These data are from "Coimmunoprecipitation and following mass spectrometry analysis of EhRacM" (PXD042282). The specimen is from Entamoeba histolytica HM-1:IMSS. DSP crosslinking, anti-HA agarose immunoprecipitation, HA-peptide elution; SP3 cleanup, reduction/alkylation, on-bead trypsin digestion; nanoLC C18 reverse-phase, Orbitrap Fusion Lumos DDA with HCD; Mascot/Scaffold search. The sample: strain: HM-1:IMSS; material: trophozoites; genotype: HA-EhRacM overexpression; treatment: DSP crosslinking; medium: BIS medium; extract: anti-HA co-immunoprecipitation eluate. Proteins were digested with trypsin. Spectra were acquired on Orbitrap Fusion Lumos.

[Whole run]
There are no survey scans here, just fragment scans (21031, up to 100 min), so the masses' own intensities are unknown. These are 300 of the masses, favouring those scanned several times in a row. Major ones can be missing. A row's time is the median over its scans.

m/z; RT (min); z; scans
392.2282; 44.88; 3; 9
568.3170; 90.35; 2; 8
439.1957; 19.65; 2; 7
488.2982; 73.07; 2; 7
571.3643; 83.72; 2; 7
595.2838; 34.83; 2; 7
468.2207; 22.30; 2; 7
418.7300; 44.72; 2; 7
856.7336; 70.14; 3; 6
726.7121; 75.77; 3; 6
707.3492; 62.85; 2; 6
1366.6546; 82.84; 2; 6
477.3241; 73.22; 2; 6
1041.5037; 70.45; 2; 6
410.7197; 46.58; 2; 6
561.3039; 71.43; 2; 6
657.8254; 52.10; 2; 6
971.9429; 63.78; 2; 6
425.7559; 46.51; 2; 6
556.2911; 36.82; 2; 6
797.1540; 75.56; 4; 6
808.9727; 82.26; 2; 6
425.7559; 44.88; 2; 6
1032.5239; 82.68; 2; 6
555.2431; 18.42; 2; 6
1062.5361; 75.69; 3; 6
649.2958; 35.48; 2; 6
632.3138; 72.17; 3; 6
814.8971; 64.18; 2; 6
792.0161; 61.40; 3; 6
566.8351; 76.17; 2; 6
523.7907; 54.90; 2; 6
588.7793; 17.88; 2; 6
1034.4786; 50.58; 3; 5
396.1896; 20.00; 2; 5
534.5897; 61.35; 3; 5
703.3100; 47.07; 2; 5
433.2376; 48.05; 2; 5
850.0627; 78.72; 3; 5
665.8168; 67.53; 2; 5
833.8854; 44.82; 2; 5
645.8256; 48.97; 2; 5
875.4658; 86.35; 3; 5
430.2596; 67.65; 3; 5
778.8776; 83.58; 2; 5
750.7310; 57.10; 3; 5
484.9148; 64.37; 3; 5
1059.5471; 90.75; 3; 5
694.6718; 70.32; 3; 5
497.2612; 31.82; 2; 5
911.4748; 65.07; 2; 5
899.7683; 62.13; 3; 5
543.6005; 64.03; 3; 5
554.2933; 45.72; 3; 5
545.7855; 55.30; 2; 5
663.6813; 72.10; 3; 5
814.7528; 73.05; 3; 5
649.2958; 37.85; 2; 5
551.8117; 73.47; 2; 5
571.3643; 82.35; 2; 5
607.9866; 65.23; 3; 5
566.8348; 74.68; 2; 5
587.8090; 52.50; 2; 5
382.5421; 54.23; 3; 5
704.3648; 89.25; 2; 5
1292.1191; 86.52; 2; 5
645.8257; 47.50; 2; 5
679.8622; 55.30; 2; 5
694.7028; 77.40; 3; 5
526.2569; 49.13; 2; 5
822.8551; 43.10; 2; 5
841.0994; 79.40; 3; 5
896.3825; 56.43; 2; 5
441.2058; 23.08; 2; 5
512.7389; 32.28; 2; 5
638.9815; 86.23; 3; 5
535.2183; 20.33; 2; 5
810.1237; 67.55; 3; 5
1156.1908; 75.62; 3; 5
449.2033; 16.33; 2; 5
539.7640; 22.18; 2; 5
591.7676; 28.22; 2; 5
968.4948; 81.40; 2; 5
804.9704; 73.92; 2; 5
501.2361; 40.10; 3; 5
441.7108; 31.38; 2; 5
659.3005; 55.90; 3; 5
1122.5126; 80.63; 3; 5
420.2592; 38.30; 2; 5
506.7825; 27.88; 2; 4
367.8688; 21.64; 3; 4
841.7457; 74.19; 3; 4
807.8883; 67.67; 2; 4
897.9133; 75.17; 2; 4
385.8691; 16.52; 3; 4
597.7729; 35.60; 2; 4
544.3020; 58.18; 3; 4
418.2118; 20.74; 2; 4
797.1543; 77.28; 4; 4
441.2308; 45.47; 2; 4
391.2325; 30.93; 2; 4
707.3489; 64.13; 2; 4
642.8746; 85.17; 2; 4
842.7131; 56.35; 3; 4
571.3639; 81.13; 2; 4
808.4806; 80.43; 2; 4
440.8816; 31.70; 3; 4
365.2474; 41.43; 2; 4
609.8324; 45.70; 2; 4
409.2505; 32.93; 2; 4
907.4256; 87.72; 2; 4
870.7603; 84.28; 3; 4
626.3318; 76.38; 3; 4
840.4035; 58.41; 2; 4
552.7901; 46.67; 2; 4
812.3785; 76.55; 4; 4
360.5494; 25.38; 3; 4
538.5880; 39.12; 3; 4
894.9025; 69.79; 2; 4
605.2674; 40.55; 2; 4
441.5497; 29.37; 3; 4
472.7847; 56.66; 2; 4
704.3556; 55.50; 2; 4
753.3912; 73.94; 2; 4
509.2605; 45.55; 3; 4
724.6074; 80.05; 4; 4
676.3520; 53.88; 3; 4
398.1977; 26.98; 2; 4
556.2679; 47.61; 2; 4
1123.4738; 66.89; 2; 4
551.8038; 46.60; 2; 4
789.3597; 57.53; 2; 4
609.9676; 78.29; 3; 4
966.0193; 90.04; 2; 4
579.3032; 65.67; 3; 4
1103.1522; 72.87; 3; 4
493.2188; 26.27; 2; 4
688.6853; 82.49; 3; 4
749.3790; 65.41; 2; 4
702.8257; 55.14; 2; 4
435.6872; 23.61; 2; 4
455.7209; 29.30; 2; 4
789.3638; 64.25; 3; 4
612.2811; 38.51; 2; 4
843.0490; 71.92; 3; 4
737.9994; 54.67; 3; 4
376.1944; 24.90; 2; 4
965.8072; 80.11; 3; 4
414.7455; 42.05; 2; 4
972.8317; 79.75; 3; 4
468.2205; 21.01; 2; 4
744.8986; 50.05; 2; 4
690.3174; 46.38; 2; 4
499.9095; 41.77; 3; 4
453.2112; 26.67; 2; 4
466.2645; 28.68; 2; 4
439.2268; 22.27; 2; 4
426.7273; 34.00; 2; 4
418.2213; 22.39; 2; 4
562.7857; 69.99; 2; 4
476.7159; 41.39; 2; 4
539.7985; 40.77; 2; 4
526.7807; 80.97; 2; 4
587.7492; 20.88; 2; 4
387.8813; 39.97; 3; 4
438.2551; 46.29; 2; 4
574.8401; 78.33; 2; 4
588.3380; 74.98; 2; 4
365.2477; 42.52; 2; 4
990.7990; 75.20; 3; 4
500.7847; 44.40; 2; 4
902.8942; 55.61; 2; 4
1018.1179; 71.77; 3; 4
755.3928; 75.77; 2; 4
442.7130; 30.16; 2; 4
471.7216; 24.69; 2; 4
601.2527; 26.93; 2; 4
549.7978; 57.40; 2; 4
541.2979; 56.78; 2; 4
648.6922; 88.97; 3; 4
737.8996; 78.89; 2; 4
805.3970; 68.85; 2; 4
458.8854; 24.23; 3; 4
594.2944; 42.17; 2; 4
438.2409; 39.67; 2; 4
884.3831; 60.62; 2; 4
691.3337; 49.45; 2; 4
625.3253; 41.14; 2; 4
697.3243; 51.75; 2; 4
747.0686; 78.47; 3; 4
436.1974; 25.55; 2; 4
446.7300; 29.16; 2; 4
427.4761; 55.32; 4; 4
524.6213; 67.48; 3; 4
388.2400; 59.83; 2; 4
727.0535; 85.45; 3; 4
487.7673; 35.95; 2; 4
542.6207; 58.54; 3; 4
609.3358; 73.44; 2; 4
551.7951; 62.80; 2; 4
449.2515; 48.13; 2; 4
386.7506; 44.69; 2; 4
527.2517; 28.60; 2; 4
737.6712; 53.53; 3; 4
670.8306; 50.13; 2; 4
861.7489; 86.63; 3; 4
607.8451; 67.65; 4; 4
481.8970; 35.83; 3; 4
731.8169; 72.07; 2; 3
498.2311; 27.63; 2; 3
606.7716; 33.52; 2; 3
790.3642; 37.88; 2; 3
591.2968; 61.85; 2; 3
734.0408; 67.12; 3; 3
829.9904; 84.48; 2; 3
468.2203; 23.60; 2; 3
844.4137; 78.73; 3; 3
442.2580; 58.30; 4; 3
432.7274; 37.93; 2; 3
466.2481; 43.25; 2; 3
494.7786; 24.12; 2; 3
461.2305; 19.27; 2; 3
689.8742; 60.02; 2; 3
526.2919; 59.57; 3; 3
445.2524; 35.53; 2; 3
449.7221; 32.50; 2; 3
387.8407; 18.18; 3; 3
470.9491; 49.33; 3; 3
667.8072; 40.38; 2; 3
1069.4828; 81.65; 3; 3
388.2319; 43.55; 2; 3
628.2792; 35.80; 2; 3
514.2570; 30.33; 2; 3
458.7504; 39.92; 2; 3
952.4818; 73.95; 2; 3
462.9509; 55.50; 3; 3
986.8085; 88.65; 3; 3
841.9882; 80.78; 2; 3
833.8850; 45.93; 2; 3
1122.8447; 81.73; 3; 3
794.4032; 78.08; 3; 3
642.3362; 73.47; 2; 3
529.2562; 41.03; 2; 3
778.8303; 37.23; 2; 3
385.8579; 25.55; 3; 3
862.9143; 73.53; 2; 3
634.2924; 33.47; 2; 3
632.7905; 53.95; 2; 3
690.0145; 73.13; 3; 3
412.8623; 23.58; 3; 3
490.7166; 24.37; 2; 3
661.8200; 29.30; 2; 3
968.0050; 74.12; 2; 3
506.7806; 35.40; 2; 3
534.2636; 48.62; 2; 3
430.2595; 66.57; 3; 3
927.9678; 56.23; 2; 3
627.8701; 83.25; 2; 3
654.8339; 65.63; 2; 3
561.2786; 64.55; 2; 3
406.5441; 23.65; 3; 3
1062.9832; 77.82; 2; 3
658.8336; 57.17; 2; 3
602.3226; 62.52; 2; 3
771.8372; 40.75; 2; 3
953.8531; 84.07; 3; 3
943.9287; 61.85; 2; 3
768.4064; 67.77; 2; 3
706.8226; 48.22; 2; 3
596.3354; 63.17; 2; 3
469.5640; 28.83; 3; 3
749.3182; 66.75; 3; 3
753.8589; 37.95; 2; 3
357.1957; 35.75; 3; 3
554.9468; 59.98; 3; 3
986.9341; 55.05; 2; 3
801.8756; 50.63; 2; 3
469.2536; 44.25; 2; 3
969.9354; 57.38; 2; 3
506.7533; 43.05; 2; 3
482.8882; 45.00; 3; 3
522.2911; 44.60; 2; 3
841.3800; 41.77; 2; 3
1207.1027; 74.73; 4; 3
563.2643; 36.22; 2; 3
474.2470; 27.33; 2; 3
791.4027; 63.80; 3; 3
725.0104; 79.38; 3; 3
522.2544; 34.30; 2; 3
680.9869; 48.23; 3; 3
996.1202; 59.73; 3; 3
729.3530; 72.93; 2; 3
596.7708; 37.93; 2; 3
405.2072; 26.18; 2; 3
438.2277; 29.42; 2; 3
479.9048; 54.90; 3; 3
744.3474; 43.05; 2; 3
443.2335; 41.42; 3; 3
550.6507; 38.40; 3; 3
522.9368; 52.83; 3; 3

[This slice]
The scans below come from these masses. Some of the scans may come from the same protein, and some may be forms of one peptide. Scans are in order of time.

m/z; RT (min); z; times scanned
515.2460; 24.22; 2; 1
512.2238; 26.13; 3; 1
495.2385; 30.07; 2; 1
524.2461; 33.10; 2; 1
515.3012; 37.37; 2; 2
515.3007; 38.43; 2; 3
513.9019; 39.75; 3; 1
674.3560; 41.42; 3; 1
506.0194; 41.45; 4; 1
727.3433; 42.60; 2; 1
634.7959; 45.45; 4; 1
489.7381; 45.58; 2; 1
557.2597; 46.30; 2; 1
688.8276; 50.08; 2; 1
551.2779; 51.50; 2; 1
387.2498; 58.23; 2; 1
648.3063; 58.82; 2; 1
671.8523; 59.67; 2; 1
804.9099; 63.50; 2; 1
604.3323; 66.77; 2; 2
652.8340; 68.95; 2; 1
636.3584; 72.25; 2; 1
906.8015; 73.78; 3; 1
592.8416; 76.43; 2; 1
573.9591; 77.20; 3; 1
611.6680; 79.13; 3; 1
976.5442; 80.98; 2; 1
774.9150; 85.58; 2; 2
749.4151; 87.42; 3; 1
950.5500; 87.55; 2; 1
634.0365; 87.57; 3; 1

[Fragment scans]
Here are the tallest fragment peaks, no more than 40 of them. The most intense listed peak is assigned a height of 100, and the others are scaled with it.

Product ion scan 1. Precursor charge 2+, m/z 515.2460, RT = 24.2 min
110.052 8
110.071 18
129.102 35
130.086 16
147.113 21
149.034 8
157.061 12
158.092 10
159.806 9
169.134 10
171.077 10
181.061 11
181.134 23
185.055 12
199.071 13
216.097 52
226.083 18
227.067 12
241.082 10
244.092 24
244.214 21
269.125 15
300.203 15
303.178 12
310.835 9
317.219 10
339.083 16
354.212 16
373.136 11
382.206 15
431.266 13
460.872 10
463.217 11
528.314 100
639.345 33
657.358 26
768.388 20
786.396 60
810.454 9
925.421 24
Labelled peaks: y1 +K 147.11 | y3 +GI 317.22 | y4 +N 431.27 | y5 +P 528.31 | y6 +E 657.36 | y7 +E 786.40 | b2 +NE 244.09 | b3 +E 373.14 | y1-H2O 129.10 | y1-NH3 130.09 | y6-H2O 639.35 | y7-H2O 768.39 | b2-H2O 226.08 | b2-NH3 227.07 | a2 216.10 | PNG internal 269.13 | PNGI internal 382.21
Interpretation: NEEEPNGIK (confidence 0.99)
Protein: Ubiquitin carboxyl-terminal hydrolase (EHI_012290, C4LTM2)

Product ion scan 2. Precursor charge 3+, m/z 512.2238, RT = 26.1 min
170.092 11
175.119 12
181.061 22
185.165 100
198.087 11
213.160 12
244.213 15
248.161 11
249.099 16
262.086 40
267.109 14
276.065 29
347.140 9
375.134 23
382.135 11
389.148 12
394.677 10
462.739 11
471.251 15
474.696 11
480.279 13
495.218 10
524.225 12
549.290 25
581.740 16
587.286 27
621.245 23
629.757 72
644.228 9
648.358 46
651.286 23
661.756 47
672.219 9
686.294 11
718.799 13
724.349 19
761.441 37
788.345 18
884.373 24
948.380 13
Labelled peaks: y1 +R 175.12 | y5 651.29 | y6 +H 788.35 | y6²⁺ 394.68 | y7 +C[Carbamidomethyl] 948.38 | y7²⁺ 474.70 | y8²⁺ +V 524.23 | y9²⁺ +D 581.74 | y10²⁺ +C[Carbamidomethyl] 661.76 | b2 +VI 213.16 | b5 +C[Carbamidomethyl]DV 587.29 | b7 +C[Carbamidomethyl]H 884.37 | y6-CH4SO 724.35 | y10-CH4SO²⁺ 629.76 | a2 185.17 | C[Carbamidomethyl]DV internal 375.13 | IC[Carbamidomethyl]D internal 389.15
Interpretation: VIC[Carbamidomethyl]DVC[Carbamidomethyl]HNTNM[Oxidation]R (confidence 0.99)
Protein: Ubiquitin carboxyl-terminal hydrolase (EHI_012290, C4LTM2)

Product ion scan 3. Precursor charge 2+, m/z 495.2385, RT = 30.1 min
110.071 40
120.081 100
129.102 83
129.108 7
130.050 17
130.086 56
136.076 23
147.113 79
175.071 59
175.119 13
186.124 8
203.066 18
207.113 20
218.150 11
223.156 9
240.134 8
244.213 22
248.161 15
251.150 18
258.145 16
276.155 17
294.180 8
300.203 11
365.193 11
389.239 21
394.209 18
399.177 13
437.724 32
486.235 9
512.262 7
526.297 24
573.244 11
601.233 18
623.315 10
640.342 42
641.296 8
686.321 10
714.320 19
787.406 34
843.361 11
Labelled peaks: y1 +K 147.11 | y2 +E 276.16 | y3 +L 389.24 | y4 +H 526.30 | y5 +N 640.34 | y6 +F 787.41 | y6²⁺ 394.21 | y7²⁺ +S 437.72 | b2 +DS 203.07 | b5 +FNH 601.23 | b6 +L 714.32 | b7 +E 843.36 | y1-H2O 129.10 | y1-NH3 130.09 | y2-H2O 258.15 | y5-NH3 623.32 | a2 175.07 | a5 573.24 | a6 686.32 | precursor-H2O²⁺ 486.24 | HL-CO internal 223.16 | HL internal 251.15 | NHL internal 365.19 | FNH internal 399.18 | FNHL internal 512.26 | imm(H) 110.07 | imm(F) 120.08
Interpretation: DSFNHLEK (confidence 0.99)
Protein: Ras-related protein Rab-7b (EHI_082070, A0A8U0WNY7)

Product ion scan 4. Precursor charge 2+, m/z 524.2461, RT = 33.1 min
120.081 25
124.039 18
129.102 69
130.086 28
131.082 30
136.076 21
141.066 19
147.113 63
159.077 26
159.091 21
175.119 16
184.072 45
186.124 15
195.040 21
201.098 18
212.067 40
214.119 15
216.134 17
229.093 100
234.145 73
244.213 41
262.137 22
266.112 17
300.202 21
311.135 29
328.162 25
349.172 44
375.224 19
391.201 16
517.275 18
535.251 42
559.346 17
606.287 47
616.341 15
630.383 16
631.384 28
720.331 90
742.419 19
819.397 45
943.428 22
Labelled peaks: y1 +K 147.11 | y2 +S 234.15 | y3 +D 349.17 | y4 +W 535.25 | y5 +A 606.29 | y6 +N 720.33 | y7 +V 819.40 | b2 +NN 229.09 | b3 +V 328.16 | y1-H2O 129.10 | y1-NH3 130.09 | y2-H2O 216.13 | b2-NH3 212.07 | b3-NH3 311.14 | a2 201.10 | NV-CO internal 186.12 | NV internal 214.12 | imm(W) 159.09
Interpretation: NNVNAWDSK (confidence 0.99)
Protein: Ubiquitin carboxyl-terminal hydrolase (EHI_012290, C4LTM2)

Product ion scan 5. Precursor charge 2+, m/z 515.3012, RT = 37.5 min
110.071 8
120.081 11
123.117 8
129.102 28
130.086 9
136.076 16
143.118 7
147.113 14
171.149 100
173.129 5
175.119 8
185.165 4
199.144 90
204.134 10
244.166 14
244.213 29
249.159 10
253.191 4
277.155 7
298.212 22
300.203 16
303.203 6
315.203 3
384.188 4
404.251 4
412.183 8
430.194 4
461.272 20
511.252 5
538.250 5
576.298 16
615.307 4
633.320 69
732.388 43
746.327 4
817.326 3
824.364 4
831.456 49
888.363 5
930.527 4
Labelled peaks: y1 +K 147.11 | y2 +G 204.13 | y3 +V 303.20 | y8 732.39 | b3 +AIL 298.21 | y1-H2O 129.10 | y1-NH3 130.09
Interpretation: AILIGDSGVGK (confidence 0.90)
Protein: Ras-related protein Rab-7b (EHI_082070, A0A8U0WNY7)

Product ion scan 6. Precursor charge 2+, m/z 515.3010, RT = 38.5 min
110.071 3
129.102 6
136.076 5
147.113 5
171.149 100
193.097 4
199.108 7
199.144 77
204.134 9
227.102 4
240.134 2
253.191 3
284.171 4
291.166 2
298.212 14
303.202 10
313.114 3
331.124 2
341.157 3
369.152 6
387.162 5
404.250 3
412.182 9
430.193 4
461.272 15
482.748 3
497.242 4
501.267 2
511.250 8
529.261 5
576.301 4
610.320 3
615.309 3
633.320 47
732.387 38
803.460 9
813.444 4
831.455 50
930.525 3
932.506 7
The same precursor as scan 5. Recurring here: scan 5's b3, y1, y2, y3 and y8.
Labelled peaks: y1 +K 147.11 | y2 +G 204.13 | y3 +V 303.20 | y8 732.39 | b3 +AIL 298.21 | y1-H2O 129.10
Interpretation: AILIGDSGVGK (confidence 0.90)
Protein: Ras-related protein Rab-7b (EHI_082070, A0A8U0WNY7)

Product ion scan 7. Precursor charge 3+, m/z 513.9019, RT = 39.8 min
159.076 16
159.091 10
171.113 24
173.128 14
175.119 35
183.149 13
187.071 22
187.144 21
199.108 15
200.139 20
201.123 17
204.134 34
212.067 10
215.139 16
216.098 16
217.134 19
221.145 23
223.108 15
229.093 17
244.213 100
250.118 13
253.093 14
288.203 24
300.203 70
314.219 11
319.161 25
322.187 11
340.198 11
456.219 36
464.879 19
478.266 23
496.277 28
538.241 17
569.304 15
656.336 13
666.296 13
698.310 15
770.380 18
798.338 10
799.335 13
Labelled peaks: y2 +GK 204.13 | y3 +D 319.16 | y4 +H 456.22 | y5 +I 569.30 | y6 +S 656.34 | y7 +N 770.38 | y12³⁺ 464.88 | a2 217.13
Interpretation: FPTNYM[Oxidation]NSIHDGK (confidence 0.99)
Protein: Ubiquitin carboxyl-terminal hydrolase (EHI_012290, C4LTM2)

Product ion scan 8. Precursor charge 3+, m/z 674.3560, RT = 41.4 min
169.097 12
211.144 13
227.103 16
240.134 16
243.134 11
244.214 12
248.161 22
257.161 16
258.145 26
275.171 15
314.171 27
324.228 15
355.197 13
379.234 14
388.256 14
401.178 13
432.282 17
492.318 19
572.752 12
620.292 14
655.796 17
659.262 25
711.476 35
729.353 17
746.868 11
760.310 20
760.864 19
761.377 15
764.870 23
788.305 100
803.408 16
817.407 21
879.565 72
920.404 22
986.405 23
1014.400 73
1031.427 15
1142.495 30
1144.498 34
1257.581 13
Labelled peaks: y2 +QK 275.17 | y3 +I 388.26 | y6 +PII 711.48 | y8 +PA 879.57 | b3 +RED 401.18 | b5 +EE 659.26 | b6 +E 788.31 | b8 +PE 1014.40 | b9 +K 1142.50 | b11²⁺ +PA 655.80 | b13²⁺ +PI 760.86 | b14²⁺ +I 817.41 | y2-H2O 257.16 | y2-NH3 258.15 | a6 760.31 | a8 986.41 | PA internal 169.10 | PI internal 211.14 | EP internal 227.10 | PII internal 324.23 | PEK internal 355.20 | PAPI internal 379.23 | PAPII internal 492.32
Interpretation: REDEEEPEKPAPIIIQK (confidence 0.99)
Protein: Ras-related protein Rab-7b (EHI_082070, A0A8U0WNY7)

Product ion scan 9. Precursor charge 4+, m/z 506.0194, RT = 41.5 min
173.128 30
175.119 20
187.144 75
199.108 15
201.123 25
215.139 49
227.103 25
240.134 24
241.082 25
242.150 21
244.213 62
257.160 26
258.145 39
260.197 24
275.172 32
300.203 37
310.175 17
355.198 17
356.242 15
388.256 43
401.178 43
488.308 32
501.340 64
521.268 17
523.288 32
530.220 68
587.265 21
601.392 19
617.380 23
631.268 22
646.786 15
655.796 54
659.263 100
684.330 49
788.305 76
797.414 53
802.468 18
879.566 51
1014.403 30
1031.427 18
The same neutral mass as scan 8, in a different charge state and at about the same time. The peaks in common include that scan's b3, b5, b6, b8, b11²⁺, y2, y3 and y8.
Labelled peaks: y2 +QK 275.17 | y3 +I 388.26 | y4 +I 501.34 | y6²⁺ +PI 356.24 | y8 +PA 879.57 | y11²⁺ +PEK 617.38 | b3 +RED 401.18 | b4 +E 530.22 | b5 +E 659.26 | b6 +E 788.31 | b8 +PE 1014.40 | b11²⁺ +KPA 655.80 | y2-H2O 257.16 | y2-NH3 258.15 | b11-H2O²⁺ 646.79 | a5 631.27 | EP-CO internal 199.11 | EP internal 227.10 | IQ internal 242.15 | PEK internal 355.20 | PEKPA internal 523.29
Interpretation: REDEEEPEKPAPIIIQK (confidence 0.99)
Protein: Ras-related protein Rab-7b (EHI_082070, A0A8U0WNY7)

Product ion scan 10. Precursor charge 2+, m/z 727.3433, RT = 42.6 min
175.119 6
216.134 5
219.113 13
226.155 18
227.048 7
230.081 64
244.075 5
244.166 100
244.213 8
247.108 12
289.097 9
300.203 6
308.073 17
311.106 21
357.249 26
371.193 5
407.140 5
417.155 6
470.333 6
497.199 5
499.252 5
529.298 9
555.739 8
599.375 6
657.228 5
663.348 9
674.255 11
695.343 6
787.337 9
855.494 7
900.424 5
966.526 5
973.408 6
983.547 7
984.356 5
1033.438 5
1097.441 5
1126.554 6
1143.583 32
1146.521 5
Labelled peaks: y2 +PK 244.17 | y3 +L 357.25 | y4 +I 470.33 | y5 +E 599.38 | y7 +QQ 855.49 | y8 +Q 983.55 | y9 +C[Carbamidomethyl] 1143.58 | b2 +YM[Oxidation] 311.11 | b7 984.36 | b8 +I 1097.44 | y2-H2O 226.16 | y8-NH3 966.53 | y9-NH3 1126.55 | b2-CH4SO 247.11 | b3-CH4SO 407.14 | b8-CH4SO 1033.44 | b9-CH4SO 1146.52 | precursor-CH4SO²⁺ 695.34 | C[Carbamidomethyl]Q internal 289.10 | M[Oxidation]C[Carbamidomethyl] internal 308.07 | QEI internal 371.19 | C[Carbamidomethyl]QQ internal 417.16 | QQEI internal 499.25
Interpretation: YM[Oxidation]C[Carbamidomethyl]QQQEILPK (confidence 0.99)
Protein: Uncharacterized protein (EHI_161640, C4MBF5)

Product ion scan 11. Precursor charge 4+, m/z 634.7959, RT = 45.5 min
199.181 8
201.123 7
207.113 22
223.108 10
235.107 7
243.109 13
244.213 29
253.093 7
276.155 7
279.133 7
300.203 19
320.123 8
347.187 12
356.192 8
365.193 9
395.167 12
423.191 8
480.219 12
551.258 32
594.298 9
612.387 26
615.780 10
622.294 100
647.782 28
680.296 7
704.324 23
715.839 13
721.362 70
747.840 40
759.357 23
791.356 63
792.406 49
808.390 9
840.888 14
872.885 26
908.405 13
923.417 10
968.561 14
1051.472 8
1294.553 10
Labelled peaks: y2 +EK 276.16 | y3 +M[Oxidation] 423.19 | y5 +QE 680.30 | y6 +K 808.39 | y7 +D 923.42 | y8 +Q 1051.47 | y10 +NE 1294.55 | y10²⁺ 647.78 | y11²⁺ +L 704.32 | y12²⁺ +S 747.84 | y13²⁺ +S 791.36 | y14²⁺ +Y 872.89 | y15²⁺ +A 908.41 | b3 +NIH 365.19 | b4 +D 480.22 | b5 +A 551.26 | b6 +A 622.29 | b7 +V 721.36 | b8 +A 792.41 | y10-CH4SO²⁺ 615.78 | y12-CH4SO²⁺ 715.84 | y13-CH4SO²⁺ 759.36 | y14-CH4SO²⁺ 840.89 | a6 594.30 | SL internal 201.12 | AY-CO internal 207.11 | AY internal 235.11 | HD internal 253.09 | HDAA internal 395.17
Interpretation: NIHDAAVAYSSLNEQDKQEM[Oxidation]EK (confidence 0.99)
Protein: Ubiquitin carboxyl-terminal hydrolase (EHI_012290, C4LTM2)

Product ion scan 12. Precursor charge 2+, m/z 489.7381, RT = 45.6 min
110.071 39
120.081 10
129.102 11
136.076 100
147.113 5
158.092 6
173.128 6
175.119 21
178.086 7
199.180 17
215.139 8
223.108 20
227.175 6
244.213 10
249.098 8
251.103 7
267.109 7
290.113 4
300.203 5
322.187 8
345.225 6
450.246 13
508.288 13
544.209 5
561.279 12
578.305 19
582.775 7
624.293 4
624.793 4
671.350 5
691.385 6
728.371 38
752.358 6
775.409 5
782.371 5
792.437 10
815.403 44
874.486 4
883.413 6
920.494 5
Labelled peaks: y1 +R 175.12 | y3 +GI 345.23 | y4 +Y 508.29 | y5 +Y 671.35 | y6 +G 728.37 | y7 +S 815.40 | b2 +YS 251.10 | y1-NH3 158.09 | b3-H2O 290.11 | a2 223.11 | imm(Y) 136.08
Interpretation: YSGYYGIR (confidence 0.99)
Protein: Ubiquitin carboxyl-terminal hydrolase (EHI_012290, C4LTM2)
Looks chimeric with: ILEHYNEHQTIQQFR [z=4] - b2 227.18 | y2 322.19 | y3 450.25 | y4 578.31 | y5 691.39 | y6 792.44 | y7 920.49

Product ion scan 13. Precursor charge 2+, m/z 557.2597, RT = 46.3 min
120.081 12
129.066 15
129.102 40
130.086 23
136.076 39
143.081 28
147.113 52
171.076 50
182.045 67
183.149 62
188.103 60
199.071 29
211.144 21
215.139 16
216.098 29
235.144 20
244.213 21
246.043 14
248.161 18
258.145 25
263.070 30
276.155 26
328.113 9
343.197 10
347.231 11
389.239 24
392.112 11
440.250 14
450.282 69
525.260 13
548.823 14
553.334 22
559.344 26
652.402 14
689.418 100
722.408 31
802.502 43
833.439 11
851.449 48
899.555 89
Labelled peaks: y1 +K 147.11 | y2 +E 276.16 | y3 +I 389.24 | y5 +GI 559.34 | y6 +Y 722.41 | y7 +E 851.45 | b2 +DM[Oxidation] 263.07 | b3 +E 392.11 | y1-H2O 129.10 | y1-NH3 130.09 | y2-H2O 258.15 | y7-H2O 833.44 | b2-CH4SO 199.07 | b3-CH4SO 328.11 | precursor-CH4SO²⁺ 525.26 | imm(Y) 136.08
Interpretation: DM[Oxidation]EYGIIEK (confidence 0.99)
Protein: Ubiquitin carboxyl-terminal hydrolase (EHI_012290, C4LTM2)
Looks chimeric with: NTPIGTAIVTK [z=2] - b2 216.10 | y2 248.16 | y3 347.23 | y7 689.42 | y8 802.50 | y9 899.56

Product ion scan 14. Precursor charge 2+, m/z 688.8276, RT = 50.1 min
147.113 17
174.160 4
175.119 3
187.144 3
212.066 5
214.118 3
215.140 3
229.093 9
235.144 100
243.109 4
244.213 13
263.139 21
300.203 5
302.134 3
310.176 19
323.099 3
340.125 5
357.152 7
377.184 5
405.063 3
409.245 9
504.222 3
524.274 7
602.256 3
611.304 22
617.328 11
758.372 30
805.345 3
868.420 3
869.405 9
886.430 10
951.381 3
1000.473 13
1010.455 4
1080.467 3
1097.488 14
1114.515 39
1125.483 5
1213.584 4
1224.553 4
Labelled peaks: y1 +K 147.11 | y2 +Y 310.18 | y3 +V 409.25 | y4 +D 524.27 | y5 +S 611.30 | y6 +F 758.37 | y7 +Q 886.43 | y8 +N 1000.47 | y9 +N 1114.52 | y10 +V 1213.58 | b2 +YV 263.14 | b3 +N 377.18 | y7-H2O 868.42 | y7-NH3 869.41 | y9-NH3 1097.49 | b5-NH3 602.26 | b8-NH3 951.38 | a2 235.14 | VN internal 214.12 | NN internal 229.09 | NQ internal 243.11 | SDV internal 302.13 | NNQ internal 357.15 | NNQF internal 504.22
Interpretation: YVNNQFSDVYK (confidence 0.99)
Protein: Ras-related protein Rab-7b (EHI_082070, A0A8U0WNY7)

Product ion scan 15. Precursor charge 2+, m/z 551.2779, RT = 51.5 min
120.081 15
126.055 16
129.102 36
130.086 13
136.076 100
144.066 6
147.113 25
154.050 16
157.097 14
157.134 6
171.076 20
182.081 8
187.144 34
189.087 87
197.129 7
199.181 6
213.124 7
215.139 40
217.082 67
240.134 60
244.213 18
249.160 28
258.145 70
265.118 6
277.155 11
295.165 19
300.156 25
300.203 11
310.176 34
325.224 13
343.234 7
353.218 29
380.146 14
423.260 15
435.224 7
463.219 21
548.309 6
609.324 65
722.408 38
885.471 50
Labelled peaks: y1 +K 147.11 | y2 +Y 310.18 | y3 +I 423.26 | y5 +GE 609.32 | y6 +I 722.41 | y7 +Y 885.47 | b2 +SE 217.08 | b3 +Y 380.15 | y1-H2O 129.10 | y1-NH3 130.09 | a2 189.09 | YI-CO internal 249.16 | YI internal 277.16 | IGE internal 300.16 | EYIG internal 463.22 | imm(Y) 136.08
Interpretation: SEYIGEIYK (confidence 0.99)
Protein: Ubiquitin carboxyl-terminal hydrolase (EHI_012290, C4LTM2)

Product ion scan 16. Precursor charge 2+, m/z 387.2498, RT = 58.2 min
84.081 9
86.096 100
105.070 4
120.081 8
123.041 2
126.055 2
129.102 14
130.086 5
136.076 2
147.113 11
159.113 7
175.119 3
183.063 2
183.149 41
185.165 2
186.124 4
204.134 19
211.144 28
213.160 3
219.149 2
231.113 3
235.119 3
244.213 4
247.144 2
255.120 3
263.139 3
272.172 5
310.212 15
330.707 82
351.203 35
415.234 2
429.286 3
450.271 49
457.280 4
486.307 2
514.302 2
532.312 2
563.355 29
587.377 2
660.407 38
Labelled peaks: y1 +K 147.11 | y2 +G 204.13 | y3 +F 351.20 | y4 +V 450.27 | y5 +I 563.36 | y6 +P 660.41 | y6²⁺ 330.71 | b2 +IP 211.14 | y1-H2O 129.10 | y1-NH3 130.09 | y2-H2O 186.12 | a2 183.15 | IV-CO internal 185.17 | IV internal 213.16 | VF-CO internal 219.15 | VF internal 247.14 | PIV internal 310.21 | PIVF internal 457.28 | PIVFG internal 514.30 | imm(K-NH3) 84.08 | imm(L/I) 86.10 | imm(F) 120.08
Interpretation: IPIVFGK (confidence 0.99)
Protein: Ubiquitin carboxyl-terminal hydrolase (EHI_012290, C4LTM2)

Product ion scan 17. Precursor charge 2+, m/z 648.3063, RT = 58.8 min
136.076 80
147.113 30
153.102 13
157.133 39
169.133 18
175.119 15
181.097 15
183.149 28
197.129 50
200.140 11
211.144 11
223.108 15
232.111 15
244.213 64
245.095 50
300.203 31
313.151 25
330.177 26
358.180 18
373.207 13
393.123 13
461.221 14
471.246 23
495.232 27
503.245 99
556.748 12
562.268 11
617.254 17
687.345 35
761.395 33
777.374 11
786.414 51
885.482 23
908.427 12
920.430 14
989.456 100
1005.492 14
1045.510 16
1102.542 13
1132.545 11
Labelled peaks: y1 +R 175.12 | y5 687.35 | y6 +V 786.41 | y7 +V 885.48 | y8 +C[Carbamidomethyl] 1045.51 | y9 +S 1132.55 | b3-H2O 393.12 | a2 223.11 | imm(Y) 136.08
Interpretation: YSC[Carbamidomethyl]VVTTFYR (confidence 0.99)
Protein: Ras-related protein Rab-7b (EHI_082070, A0A8U0WNY7)

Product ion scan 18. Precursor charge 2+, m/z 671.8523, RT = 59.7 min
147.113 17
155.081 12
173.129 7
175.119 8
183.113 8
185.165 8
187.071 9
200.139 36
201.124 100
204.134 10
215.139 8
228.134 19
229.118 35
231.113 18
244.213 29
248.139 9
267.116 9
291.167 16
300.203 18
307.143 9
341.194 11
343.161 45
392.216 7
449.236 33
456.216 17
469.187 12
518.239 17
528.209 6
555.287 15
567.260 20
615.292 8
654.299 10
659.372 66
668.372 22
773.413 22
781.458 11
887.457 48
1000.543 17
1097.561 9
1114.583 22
Labelled peaks: y1 +K 147.11 | y2 +G 204.13 | y3 +S 291.17 | y4 +T 392.22 | y5 +G 449.24 | y7 +PL 659.37 | y8 +N 773.41 | y9 +N 887.46 | y10 +L 1000.54 | y11 +N 1114.58 | b2 +DI 229.12 | b3 +N 343.16 | y11-NH3 1097.56 | a2 201.12 | IN-CO internal 200.14 | IN internal 228.13
Interpretation: DINLNNPLGTSGK (confidence 0.99)
Protein: Ubiquitin carboxyl-terminal hydrolase (EHI_012290, C4LTM2)

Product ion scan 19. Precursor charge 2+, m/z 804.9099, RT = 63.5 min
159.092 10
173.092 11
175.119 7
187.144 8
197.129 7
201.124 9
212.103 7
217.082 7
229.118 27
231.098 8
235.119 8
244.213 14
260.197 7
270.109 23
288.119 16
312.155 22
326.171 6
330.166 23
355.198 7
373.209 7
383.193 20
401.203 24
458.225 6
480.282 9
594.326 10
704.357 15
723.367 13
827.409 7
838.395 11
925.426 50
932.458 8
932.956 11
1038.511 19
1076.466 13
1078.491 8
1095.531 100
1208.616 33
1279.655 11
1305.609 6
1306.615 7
Labelled peaks: y2 +LK 260.20 | y4 +GY 480.28 | y5 +N 594.33 | y6 +E 723.37 | y7 +D 838.40 | y8 +S 925.43 | y9 +L 1038.51 | y10 +G 1095.53 | y11 +L 1208.62 | y12 +A 1279.66 | b2 +ID 229.12 | b3 +T 330.17 | b4 +A 401.20 | b3-H2O 312.16 | b4-H2O 383.19 | a2 201.12 | a4 373.21 | TA internal 173.09 | DT internal 217.08 | DTA-H2O internal 270.11 | DTA internal 288.12
Interpretation: IDTALGLSDENGYLK (confidence 0.99)
Protein: Ubiquitin carboxyl-terminal hydrolase (EHI_012290, C4LTM2)

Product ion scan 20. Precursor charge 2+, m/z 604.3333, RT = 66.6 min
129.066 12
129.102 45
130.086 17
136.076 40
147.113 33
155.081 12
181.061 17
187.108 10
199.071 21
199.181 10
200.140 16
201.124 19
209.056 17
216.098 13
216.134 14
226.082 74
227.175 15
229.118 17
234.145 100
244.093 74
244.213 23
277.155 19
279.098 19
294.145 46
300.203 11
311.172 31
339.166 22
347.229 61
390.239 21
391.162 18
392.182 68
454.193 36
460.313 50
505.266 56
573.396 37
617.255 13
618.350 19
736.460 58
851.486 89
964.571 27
Labelled peaks: y1 +K 147.11 | y2 +S 234.15 | y3 +I 347.23 | y4 +L 460.31 | y5 +L 573.40 | y6 +Y 736.46 | y7 +D 851.49 | y8 +I 964.57 | b2 +EN 244.09 | y1-H2O 129.10 | y1-NH3 130.09 | y2-H2O 216.13 | b2-H2O 226.08 | b3-H2O 339.17 | b4-H2O 454.19 | b5-H2O 617.26 | a2 216.10 | LL-CO internal 199.18 | IS internal 201.12 | LL internal 227.18 | ID internal 229.12 | YL internal 277.16 | DY internal 279.10 | YLL internal 390.24 | IDY internal 392.18 | IDYL internal 505.27 | imm(Y) 136.08
Interpretation: ENIDYLLISK (confidence 0.99)
Protein: Ubiquitin carboxyl-terminal hydrolase (EHI_012290, C4LTM2)

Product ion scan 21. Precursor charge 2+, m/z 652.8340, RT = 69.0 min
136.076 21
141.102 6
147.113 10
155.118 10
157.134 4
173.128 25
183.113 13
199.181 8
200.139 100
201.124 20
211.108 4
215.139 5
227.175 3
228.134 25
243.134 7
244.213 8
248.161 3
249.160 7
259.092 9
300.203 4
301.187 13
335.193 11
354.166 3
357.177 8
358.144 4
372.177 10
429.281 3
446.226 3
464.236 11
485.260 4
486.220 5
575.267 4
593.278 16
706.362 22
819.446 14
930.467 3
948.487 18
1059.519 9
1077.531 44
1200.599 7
Labelled peaks: y1 +K 147.11 | y2 +T 248.16 | y3 +S 335.19 | y4 +E 464.24 | y5 +E 593.28 | y6 +I 706.36 | y7 +I 819.45 | y8 +E 948.49 | y9 +E 1077.53 | b2 +NI 228.13 | b3 +E 357.18 | b4 +E 486.22 | y4-H2O 446.23 | y5-H2O 575.27 | y9-H2O 1059.52 | b2-NH3 211.11 | a2 200.14 | II-CO internal 199.18 | IE-CO internal 215.14 | II internal 227.18 | IE internal 243.13 | EE internal 259.09 | IEE-H2O internal 354.17 | IEE internal 372.18 | IEEI internal 485.26
Interpretation: NIEEIIEESTK (confidence 0.99)
Protein: Ubiquitin carboxyl-terminal hydrolase (EHI_012290, C4LTM2)

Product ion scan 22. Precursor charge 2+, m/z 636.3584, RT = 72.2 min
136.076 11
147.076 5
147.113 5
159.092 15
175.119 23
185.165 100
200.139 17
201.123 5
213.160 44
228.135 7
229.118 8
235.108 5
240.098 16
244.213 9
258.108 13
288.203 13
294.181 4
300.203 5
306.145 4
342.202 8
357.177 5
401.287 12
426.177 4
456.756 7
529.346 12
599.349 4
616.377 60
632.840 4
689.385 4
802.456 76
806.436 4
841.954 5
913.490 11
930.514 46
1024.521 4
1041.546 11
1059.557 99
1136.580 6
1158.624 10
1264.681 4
Labelled peaks: y1 +R 175.12 | y2 +L 288.20 | y3 +L 401.29 | y4 +Q 529.35 | y5 +S 616.38 | y6 +W 802.46 | y7 +Q 930.51 | y8 +E 1059.56 | y9 +V 1158.62 | b2 +LV 213.16 | b3 +E 342.20 | y5-NH3 599.35 | y7-NH3 913.49 | y7-H2O²⁺ 456.76 | y8-H2O 1041.55 | a2 185.17 | VE-CO internal 201.12 | VE internal 229.12 | EQ-H2O internal 240.10 | EQ internal 258.11 | VEQ internal 357.18 | imm(W) 159.09
Interpretation: LVEQWSQLLR (confidence 0.99)
Protein: Ubiquitin carboxyl-terminal hydrolase (EHI_012290, C4LTM2)

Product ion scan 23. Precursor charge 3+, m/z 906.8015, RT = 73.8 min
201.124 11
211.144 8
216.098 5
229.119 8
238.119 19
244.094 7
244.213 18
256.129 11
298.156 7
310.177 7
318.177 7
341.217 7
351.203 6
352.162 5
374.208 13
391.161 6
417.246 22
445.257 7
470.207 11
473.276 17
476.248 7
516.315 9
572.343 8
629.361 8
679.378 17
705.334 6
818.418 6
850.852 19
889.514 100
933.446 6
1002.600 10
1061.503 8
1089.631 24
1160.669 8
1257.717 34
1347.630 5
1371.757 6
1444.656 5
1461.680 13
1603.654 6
Labelled peaks: y3 +GNK 318.18 | y4 +V 417.25 | y5 +V 516.32 | y6 +Y 679.38 | y8 +PI 889.51 | y8²⁺ 445.26 | y9 +I 1002.60 | y10 +S 1089.63 | y11 +A 1160.67 | y12 +P 1257.72 | y12²⁺ 629.36 | y13 +N 1371.76 | b5 705.33 | b6 +I 818.42 | b7 +D 933.45 | b9 +GA 1061.50 | b12 +NAT 1347.63 | b13 +N 1461.68 | b2-NH3 298.16 | b13-NH3 1444.66 | SI internal 201.12 | IP internal 211.14 | TN internal 216.10 | ID internal 229.12 | PAS-H2O internal 238.12 | NE internal 244.09 | PAS internal 256.13 | PIY internal 374.21 | NEF internal 391.16 | PIYV internal 473.28 | PIYVV internal 572.34
Interpretation: WKNEFIDGANATNPASIPIYVVGNK (confidence 0.99)
Protein: Ras-related protein Rab-7b (EHI_082070, A0A8U0WNY7)

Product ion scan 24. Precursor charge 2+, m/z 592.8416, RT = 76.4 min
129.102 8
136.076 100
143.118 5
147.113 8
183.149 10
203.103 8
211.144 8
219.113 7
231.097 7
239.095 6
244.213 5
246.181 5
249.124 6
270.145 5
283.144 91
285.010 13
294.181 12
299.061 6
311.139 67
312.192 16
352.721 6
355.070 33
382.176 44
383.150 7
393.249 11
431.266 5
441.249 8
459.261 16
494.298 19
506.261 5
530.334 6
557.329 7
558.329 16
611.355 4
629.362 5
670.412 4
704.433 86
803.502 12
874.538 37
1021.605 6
Labelled peaks: y1 +K 147.11 | y2 +V 246.18 | y3 +F 393.25 | y4 +T 494.30 | y6 +PI 704.43 | y6²⁺ 352.72 | y7 +V 803.50 | y8 +A 874.54 | y9 +F 1021.61 | b2 +YF 311.14 | b3 +A 382.18 | y1-H2O 129.10 | a2 283.14 | PI-CO internal 183.15 | PI internal 211.14 | FA internal 219.11 | TF internal 249.12 | PIT-H2O internal 294.18 | PIT internal 312.19 | PITF internal 459.26 | PITFV internal 558.33 | imm(Y) 136.08
Interpretation: YFAVPITFVK (confidence 0.99)
Protein: Ubiquitin carboxyl-terminal hydrolase (EHI_012290, C4LTM2)

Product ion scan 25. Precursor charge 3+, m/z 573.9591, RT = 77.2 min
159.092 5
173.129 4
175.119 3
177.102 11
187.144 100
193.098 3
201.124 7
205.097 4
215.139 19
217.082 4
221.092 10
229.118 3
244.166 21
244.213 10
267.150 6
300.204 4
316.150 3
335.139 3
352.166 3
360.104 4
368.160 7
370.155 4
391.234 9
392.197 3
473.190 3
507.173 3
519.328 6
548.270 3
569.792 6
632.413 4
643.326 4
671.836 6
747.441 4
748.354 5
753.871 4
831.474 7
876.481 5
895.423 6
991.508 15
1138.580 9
Labelled peaks: y2 +PK 244.17 | y3 +F 391.23 | y4 +K 519.33 | y5 +I 632.41 | y6 +D 747.44 | y7 +E 876.48 | y8 +D 991.51 | y9 +F 1138.58 | y9²⁺ 569.79 | y10²⁺ +F 643.33 | y11²⁺ +G 671.84 | b2 +TL 215.14 | a2 187.14 | GF-CO internal 177.10 | YG-CO internal 193.10 | DI-CO internal 201.12 | GF internal 205.10 | YG internal 221.09 | DI internal 229.12 | GFF internal 352.17 | DED internal 360.10 | YGF internal 368.16 | DEDI internal 473.19 | FDED internal 507.17
Interpretation: TLYGFFDEDIKFPK (confidence 0.99)
Protein: Ubiquitin carboxyl-terminal hydrolase (EHI_012290, C4LTM2)

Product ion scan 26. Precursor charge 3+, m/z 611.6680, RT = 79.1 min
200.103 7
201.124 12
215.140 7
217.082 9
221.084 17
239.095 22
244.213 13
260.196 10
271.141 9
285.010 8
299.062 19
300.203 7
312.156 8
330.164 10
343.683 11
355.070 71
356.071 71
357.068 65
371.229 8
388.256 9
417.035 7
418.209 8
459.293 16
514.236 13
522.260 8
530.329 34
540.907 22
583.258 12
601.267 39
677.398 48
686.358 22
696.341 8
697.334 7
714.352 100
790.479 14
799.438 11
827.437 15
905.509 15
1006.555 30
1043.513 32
Labelled peaks: y2 +LK 260.20 | y3 +Q 388.26 | y4 +A 459.29 | y5 +A 530.33 | y6 +F 677.40 | y7 +L 790.48 | y8 +D 905.51 | y9 +T 1006.56 | b4 514.24 | b5 +S 601.27 | b6 +I 714.35 | b7 +I 827.44 | b9 +TD 1043.51 | b9²⁺ 522.26 | y3-NH3 371.23 | b5-H2O 583.26 | b6-H2O 696.34 | a6 686.36 | a7 799.44 | AQ internal 200.10 | SI internal 201.12 | IT internal 215.14 | TD internal 217.08 | AAQ internal 271.14 | ITD-H2O internal 312.16 | ITD internal 330.16 | FAAQ internal 418.21
Interpretation: QRNDSIITDLFAAQLK (confidence 0.99)
Protein: Ubiquitin carboxyl-terminal hydrolase (EHI_012290, C4LTM2)

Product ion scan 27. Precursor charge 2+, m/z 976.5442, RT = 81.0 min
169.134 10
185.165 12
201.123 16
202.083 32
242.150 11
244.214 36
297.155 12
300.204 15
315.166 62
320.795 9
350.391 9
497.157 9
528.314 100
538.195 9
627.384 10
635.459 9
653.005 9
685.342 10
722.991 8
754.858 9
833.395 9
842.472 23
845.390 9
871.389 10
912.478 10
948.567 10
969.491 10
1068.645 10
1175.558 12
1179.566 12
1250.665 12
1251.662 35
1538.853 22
Labelled peaks: no assignments
Interpretation: no reliable match

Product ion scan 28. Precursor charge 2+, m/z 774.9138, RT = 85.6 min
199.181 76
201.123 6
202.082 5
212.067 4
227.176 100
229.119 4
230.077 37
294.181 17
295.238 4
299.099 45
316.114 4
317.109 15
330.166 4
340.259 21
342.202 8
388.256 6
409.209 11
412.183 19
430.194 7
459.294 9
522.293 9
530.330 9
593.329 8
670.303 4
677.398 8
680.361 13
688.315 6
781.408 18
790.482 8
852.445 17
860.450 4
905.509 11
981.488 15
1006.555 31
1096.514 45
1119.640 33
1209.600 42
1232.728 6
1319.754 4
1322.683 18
Against scan 26, the neutral mass is about 284.17 Da lighter. The peaks in common include that scan's y3, y4, y5, y6, y7, y8 and y9. Moved by the same mass: that scan's b6 to 430.19 (b4 here).
Labelled peaks: y3 +QLK 388.26 | y4 +A 459.29 | y5 +A 530.33 | y6 +F 677.40 | y7 +L 790.48 | y8 +D 905.51 | y9 +T 1006.56 | y10 +I 1119.64 | y11 +I 1232.73 | y12 +S 1319.75 | b2 +ND 230.08 | b3 +S 317.11 | b4 +I 430.19 | b2-H2O 212.07 | b3-H2O 299.10 | b4-H2O 412.18 | a2 202.08 | ITD internal 330.17
Interpretation: NDSIITDLFAAQLK (confidence 0.90)
Protein: Ubiquitin carboxyl-terminal hydrolase (EHI_012290, C4LTM2)

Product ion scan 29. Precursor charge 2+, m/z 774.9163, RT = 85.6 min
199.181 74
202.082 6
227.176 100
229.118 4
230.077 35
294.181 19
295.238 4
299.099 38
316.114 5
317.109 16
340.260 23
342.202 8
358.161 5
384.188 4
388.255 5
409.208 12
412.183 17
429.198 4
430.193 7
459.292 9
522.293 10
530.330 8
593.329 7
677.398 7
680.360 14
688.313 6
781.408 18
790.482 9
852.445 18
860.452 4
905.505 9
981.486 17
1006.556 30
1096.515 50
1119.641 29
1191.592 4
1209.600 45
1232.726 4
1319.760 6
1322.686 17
Same precursor as scan 28 and at about the same time. Shared peaks include scan 28's y5, y6, y7, y8, y9, y10, y11 and y12.
Labelled peaks: y3 +QLK 388.26 | y4 +A 459.29 | y5 +A 530.33 | y6 +F 677.40 | y7 +L 790.48 | y8 +D 905.51 | y9 +T 1006.56 | y10 +I 1119.64 | y11 +I 1232.73 | y12 +S 1319.76 | b2 +ND 230.08 | b3 +S 317.11 | b4 +I 430.19 | b3-H2O 299.10 | b4-H2O 412.18 | a2 202.08
Interpretation: NDSIITDLFAAQLK (confidence 0.99)
Protein: Ubiquitin carboxyl-terminal hydrolase (EHI_012290, C4LTM2)

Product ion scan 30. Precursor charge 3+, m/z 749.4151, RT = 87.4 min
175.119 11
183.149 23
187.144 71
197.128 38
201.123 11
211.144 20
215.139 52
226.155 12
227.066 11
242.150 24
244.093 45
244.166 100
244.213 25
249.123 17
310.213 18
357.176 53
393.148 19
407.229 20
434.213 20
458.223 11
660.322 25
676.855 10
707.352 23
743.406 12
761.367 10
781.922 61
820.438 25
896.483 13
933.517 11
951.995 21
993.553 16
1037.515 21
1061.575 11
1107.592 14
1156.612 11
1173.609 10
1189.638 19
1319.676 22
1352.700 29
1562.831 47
Labelled peaks: y2 +PK 244.17 | y3 +Y 407.23 | y5 +HY 707.35 | y6 +L 820.44 | y7 +L 933.52 | y8 +Q 1061.58 | y9 +Q 1189.64 | y10 +Y 1352.70 | y10²⁺ 676.86 | y12 +PI 1562.83 | y12²⁺ 781.92 | b2 +IT 215.14 | y2-H2O 226.16 | b2-H2O 197.13 | b3-H2O 310.21 | a2 187.14 | precursor-H2O³⁺ 743.41 | LP-CO internal 183.15 | LP internal 211.14 | IQ internal 242.15 | QD internal 244.09 | IQD internal 357.18 | TIQD internal 458.22
Interpretation: ITIQDLPIYQQLLHYYPK (confidence 0.99)
Protein: Uncharacterized protein (EHI_161640, C4MBF5)

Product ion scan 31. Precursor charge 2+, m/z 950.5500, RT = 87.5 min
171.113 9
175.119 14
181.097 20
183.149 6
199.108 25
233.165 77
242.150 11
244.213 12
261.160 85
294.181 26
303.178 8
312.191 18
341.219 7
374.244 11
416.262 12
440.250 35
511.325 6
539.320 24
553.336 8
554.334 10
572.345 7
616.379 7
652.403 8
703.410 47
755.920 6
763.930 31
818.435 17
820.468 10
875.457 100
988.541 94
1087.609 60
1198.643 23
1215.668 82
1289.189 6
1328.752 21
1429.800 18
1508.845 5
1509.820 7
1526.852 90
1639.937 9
Labelled peaks: y1 +R 175.12 | y2 +Q 303.18 | y3 +L 416.26 | y5 +SI 616.38 | y6 +S 703.41 | y7 +D 818.44 | y8 +G 875.46 | y9 +L 988.54 | y10 +V 1087.61 | y11 +Q 1215.67 | y12 +I 1328.75 | y13 +T 1429.80 | y14 +P 1526.85 | y14²⁺ 763.93 | y15 +L 1639.94 | y15²⁺ 820.47 | b2 +FI 261.16 | b3 +L 374.24 | b5 +PT 572.35 | y11-NH3 1198.64 | y14-H2O 1508.85 | y14-NH3 1509.82 | b5-H2O 554.33 | a2 233.17 | LG internal 171.11 | PT-H2O internal 181.10 | PT internal 199.11 | IQ internal 242.15 | LPT-H2O internal 294.18 | LPT internal 312.19 | IQV internal 341.22 | PTIQ internal 440.25 | PTIQV internal 539.32 | PTIQVL internal 652.40
Interpretation: FILPTIQVLGDSSILQR (confidence 0.99)
Protein: Uncharacterized protein (EHI_161640, C4MBF5)

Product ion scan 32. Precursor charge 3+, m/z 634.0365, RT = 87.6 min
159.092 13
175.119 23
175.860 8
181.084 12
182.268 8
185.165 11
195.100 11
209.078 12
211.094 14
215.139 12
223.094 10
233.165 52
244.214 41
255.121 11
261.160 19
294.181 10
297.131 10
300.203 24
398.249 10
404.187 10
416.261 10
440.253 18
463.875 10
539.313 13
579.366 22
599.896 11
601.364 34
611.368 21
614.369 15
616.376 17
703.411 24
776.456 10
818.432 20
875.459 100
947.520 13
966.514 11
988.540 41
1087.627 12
The same neutral mass as scan 31, in a different charge state and at about the same time. Recurring here: scan 31's b2, y1, y3, y5, y6, y7, y8 and y9.
Labelled peaks: y1 +R 175.12 | y3 +LQ 416.26 | y5 +SI 616.38 | y6 +S 703.41 | y7 +D 818.43 | y8 +G 875.46 | y9 +L 988.54 | b2 +FI 261.16 | y3-H2O 398.25 | a2 233.17 | TI internal 215.14 | PTIQ internal 440.25
Interpretation: FILPTIQVLGDSSILQR (confidence 0.99)
Protein: Uncharacterized protein (EHI_161640, C4MBF5)

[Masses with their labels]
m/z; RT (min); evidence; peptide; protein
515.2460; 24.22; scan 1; NEEEPNGIK; Ubiquitin carboxyl-terminal hydrolase (C4LTM2)
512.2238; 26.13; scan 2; VIC[Carbamidomethyl]DVC[Carbamidomethyl]HNTNM[Oxidation]R; Ubiquitin carboxyl-terminal hydrolase (C4LTM2)
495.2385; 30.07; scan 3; DSFNHLEK; Ras-related protein Rab-7b (A0A8U0WNY7)
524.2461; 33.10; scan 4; NNVNAWDSK; Ubiquitin carboxyl-terminal hydrolase (C4LTM2)
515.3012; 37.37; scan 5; AILIGDSGVGK; Ras-related protein Rab-7b (A0A8U0WNY7)
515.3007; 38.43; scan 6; AILIGDSGVGK; Ras-related protein Rab-7b (A0A8U0WNY7)
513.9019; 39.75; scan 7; FPTNYM[Oxidation]NSIHDGK; Ubiquitin carboxyl-terminal hydrolase (C4LTM2)
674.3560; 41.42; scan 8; REDEEEPEKPAPIIIQK; Ras-related protein Rab-7b (A0A8U0WNY7)
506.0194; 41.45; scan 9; REDEEEPEKPAPIIIQK; Ras-related protein Rab-7b (A0A8U0WNY7)
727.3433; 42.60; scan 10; YM[Oxidation]C[Carbamidomethyl]QQQEILPK; Uncharacterized protein (C4MBF5)
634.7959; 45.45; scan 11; NIHDAAVAYSSLNEQDKQEM[Oxidation]EK; Ubiquitin carboxyl-terminal hydrolase (C4LTM2)
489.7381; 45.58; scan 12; YSGYYGIR; Ubiquitin carboxyl-terminal hydrolase (C4LTM2)
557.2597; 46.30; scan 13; DM[Oxidation]EYGIIEK; Ubiquitin carboxyl-terminal hydrolase (C4LTM2)
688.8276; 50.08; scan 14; YVNNQFSDVYK; Ras-related protein Rab-7b (A0A8U0WNY7)
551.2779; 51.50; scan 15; SEYIGEIYK; Ubiquitin carboxyl-terminal hydrolase (C4LTM2)
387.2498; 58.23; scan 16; IPIVFGK; Ubiquitin carboxyl-terminal hydrolase (C4LTM2)
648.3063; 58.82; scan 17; YSC[Carbamidomethyl]VVTTFYR; Ras-related protein Rab-7b (A0A8U0WNY7)
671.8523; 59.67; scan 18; DINLNNPLGTSGK; Ubiquitin carboxyl-terminal hydrolase (C4LTM2)
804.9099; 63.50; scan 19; IDTALGLSDENGYLK; Ubiquitin carboxyl-terminal hydrolase (C4LTM2)
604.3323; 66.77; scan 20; ENIDYLLISK; Ubiquitin carboxyl-terminal hydrolase (C4LTM2)
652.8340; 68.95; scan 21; NIEEIIEESTK; Ubiquitin carboxyl-terminal hydrolase (C4LTM2)
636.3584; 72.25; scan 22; LVEQWSQLLR; Ubiquitin carboxyl-terminal hydrolase (C4LTM2)
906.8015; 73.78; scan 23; WKNEFIDGANATNPASIPIYVVGNK; Ras-related protein Rab-7b (A0A8U0WNY7)
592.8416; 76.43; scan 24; YFAVPITFVK; Ubiquitin carboxyl-terminal hydrolase (C4LTM2)
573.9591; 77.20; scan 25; TLYGFFDEDIKFPK; Ubiquitin carboxyl-terminal hydrolase (C4LTM2)
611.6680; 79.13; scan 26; QRNDSIITDLFAAQLK; Ubiquitin carboxyl-terminal hydrolase (C4LTM2)
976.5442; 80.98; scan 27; unlabelled; -
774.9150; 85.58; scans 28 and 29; NDSIITDLFAAQLK; Ubiquitin carboxyl-terminal hydrolase (C4LTM2)
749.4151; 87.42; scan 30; ITIQDLPIYQQLLHYYPK; Uncharacterized protein (C4MBF5)
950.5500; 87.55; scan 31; FILPTIQVLGDSSILQR; Uncharacterized protein (C4MBF5)
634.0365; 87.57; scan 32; FILPTIQVLGDSSILQR; Uncharacterized protein (C4MBF5)

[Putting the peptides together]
- Scans 1, 2, 4, 7, 11, 12, 13, 15, 16, 18, 19, 20, 21, 22, 24, 25, 26, 28 and 29: 18 peptides of Ubiquitin carboxyl-terminal hydrolase (EHI_012290, C4LTM2). These scans cover residues 25-37, 41-72, 79-93, 98-107, 115-128, 166-174, 256-272, 311-333, 413-428, 431-442, 483-493, 527-535, 559-565 and 586-594 of its 880 residues.
- Scans 3, 5, 6, 8, 9, 14, 17 and 23: 6 peptides of Ras-related protein Rab-7b (EHI_082070, A0A8U0WNY7). These scans cover residues 10-20, 27-37, 69-78, 93-125 and 177-193 of its 204 residues.
- Scans 10, 30, 31 and 32: 3 peptides of Uncharacterized protein (EHI_161640, C4MBF5). These scans cover residues 48-58 and 133-167 of its 342 residues.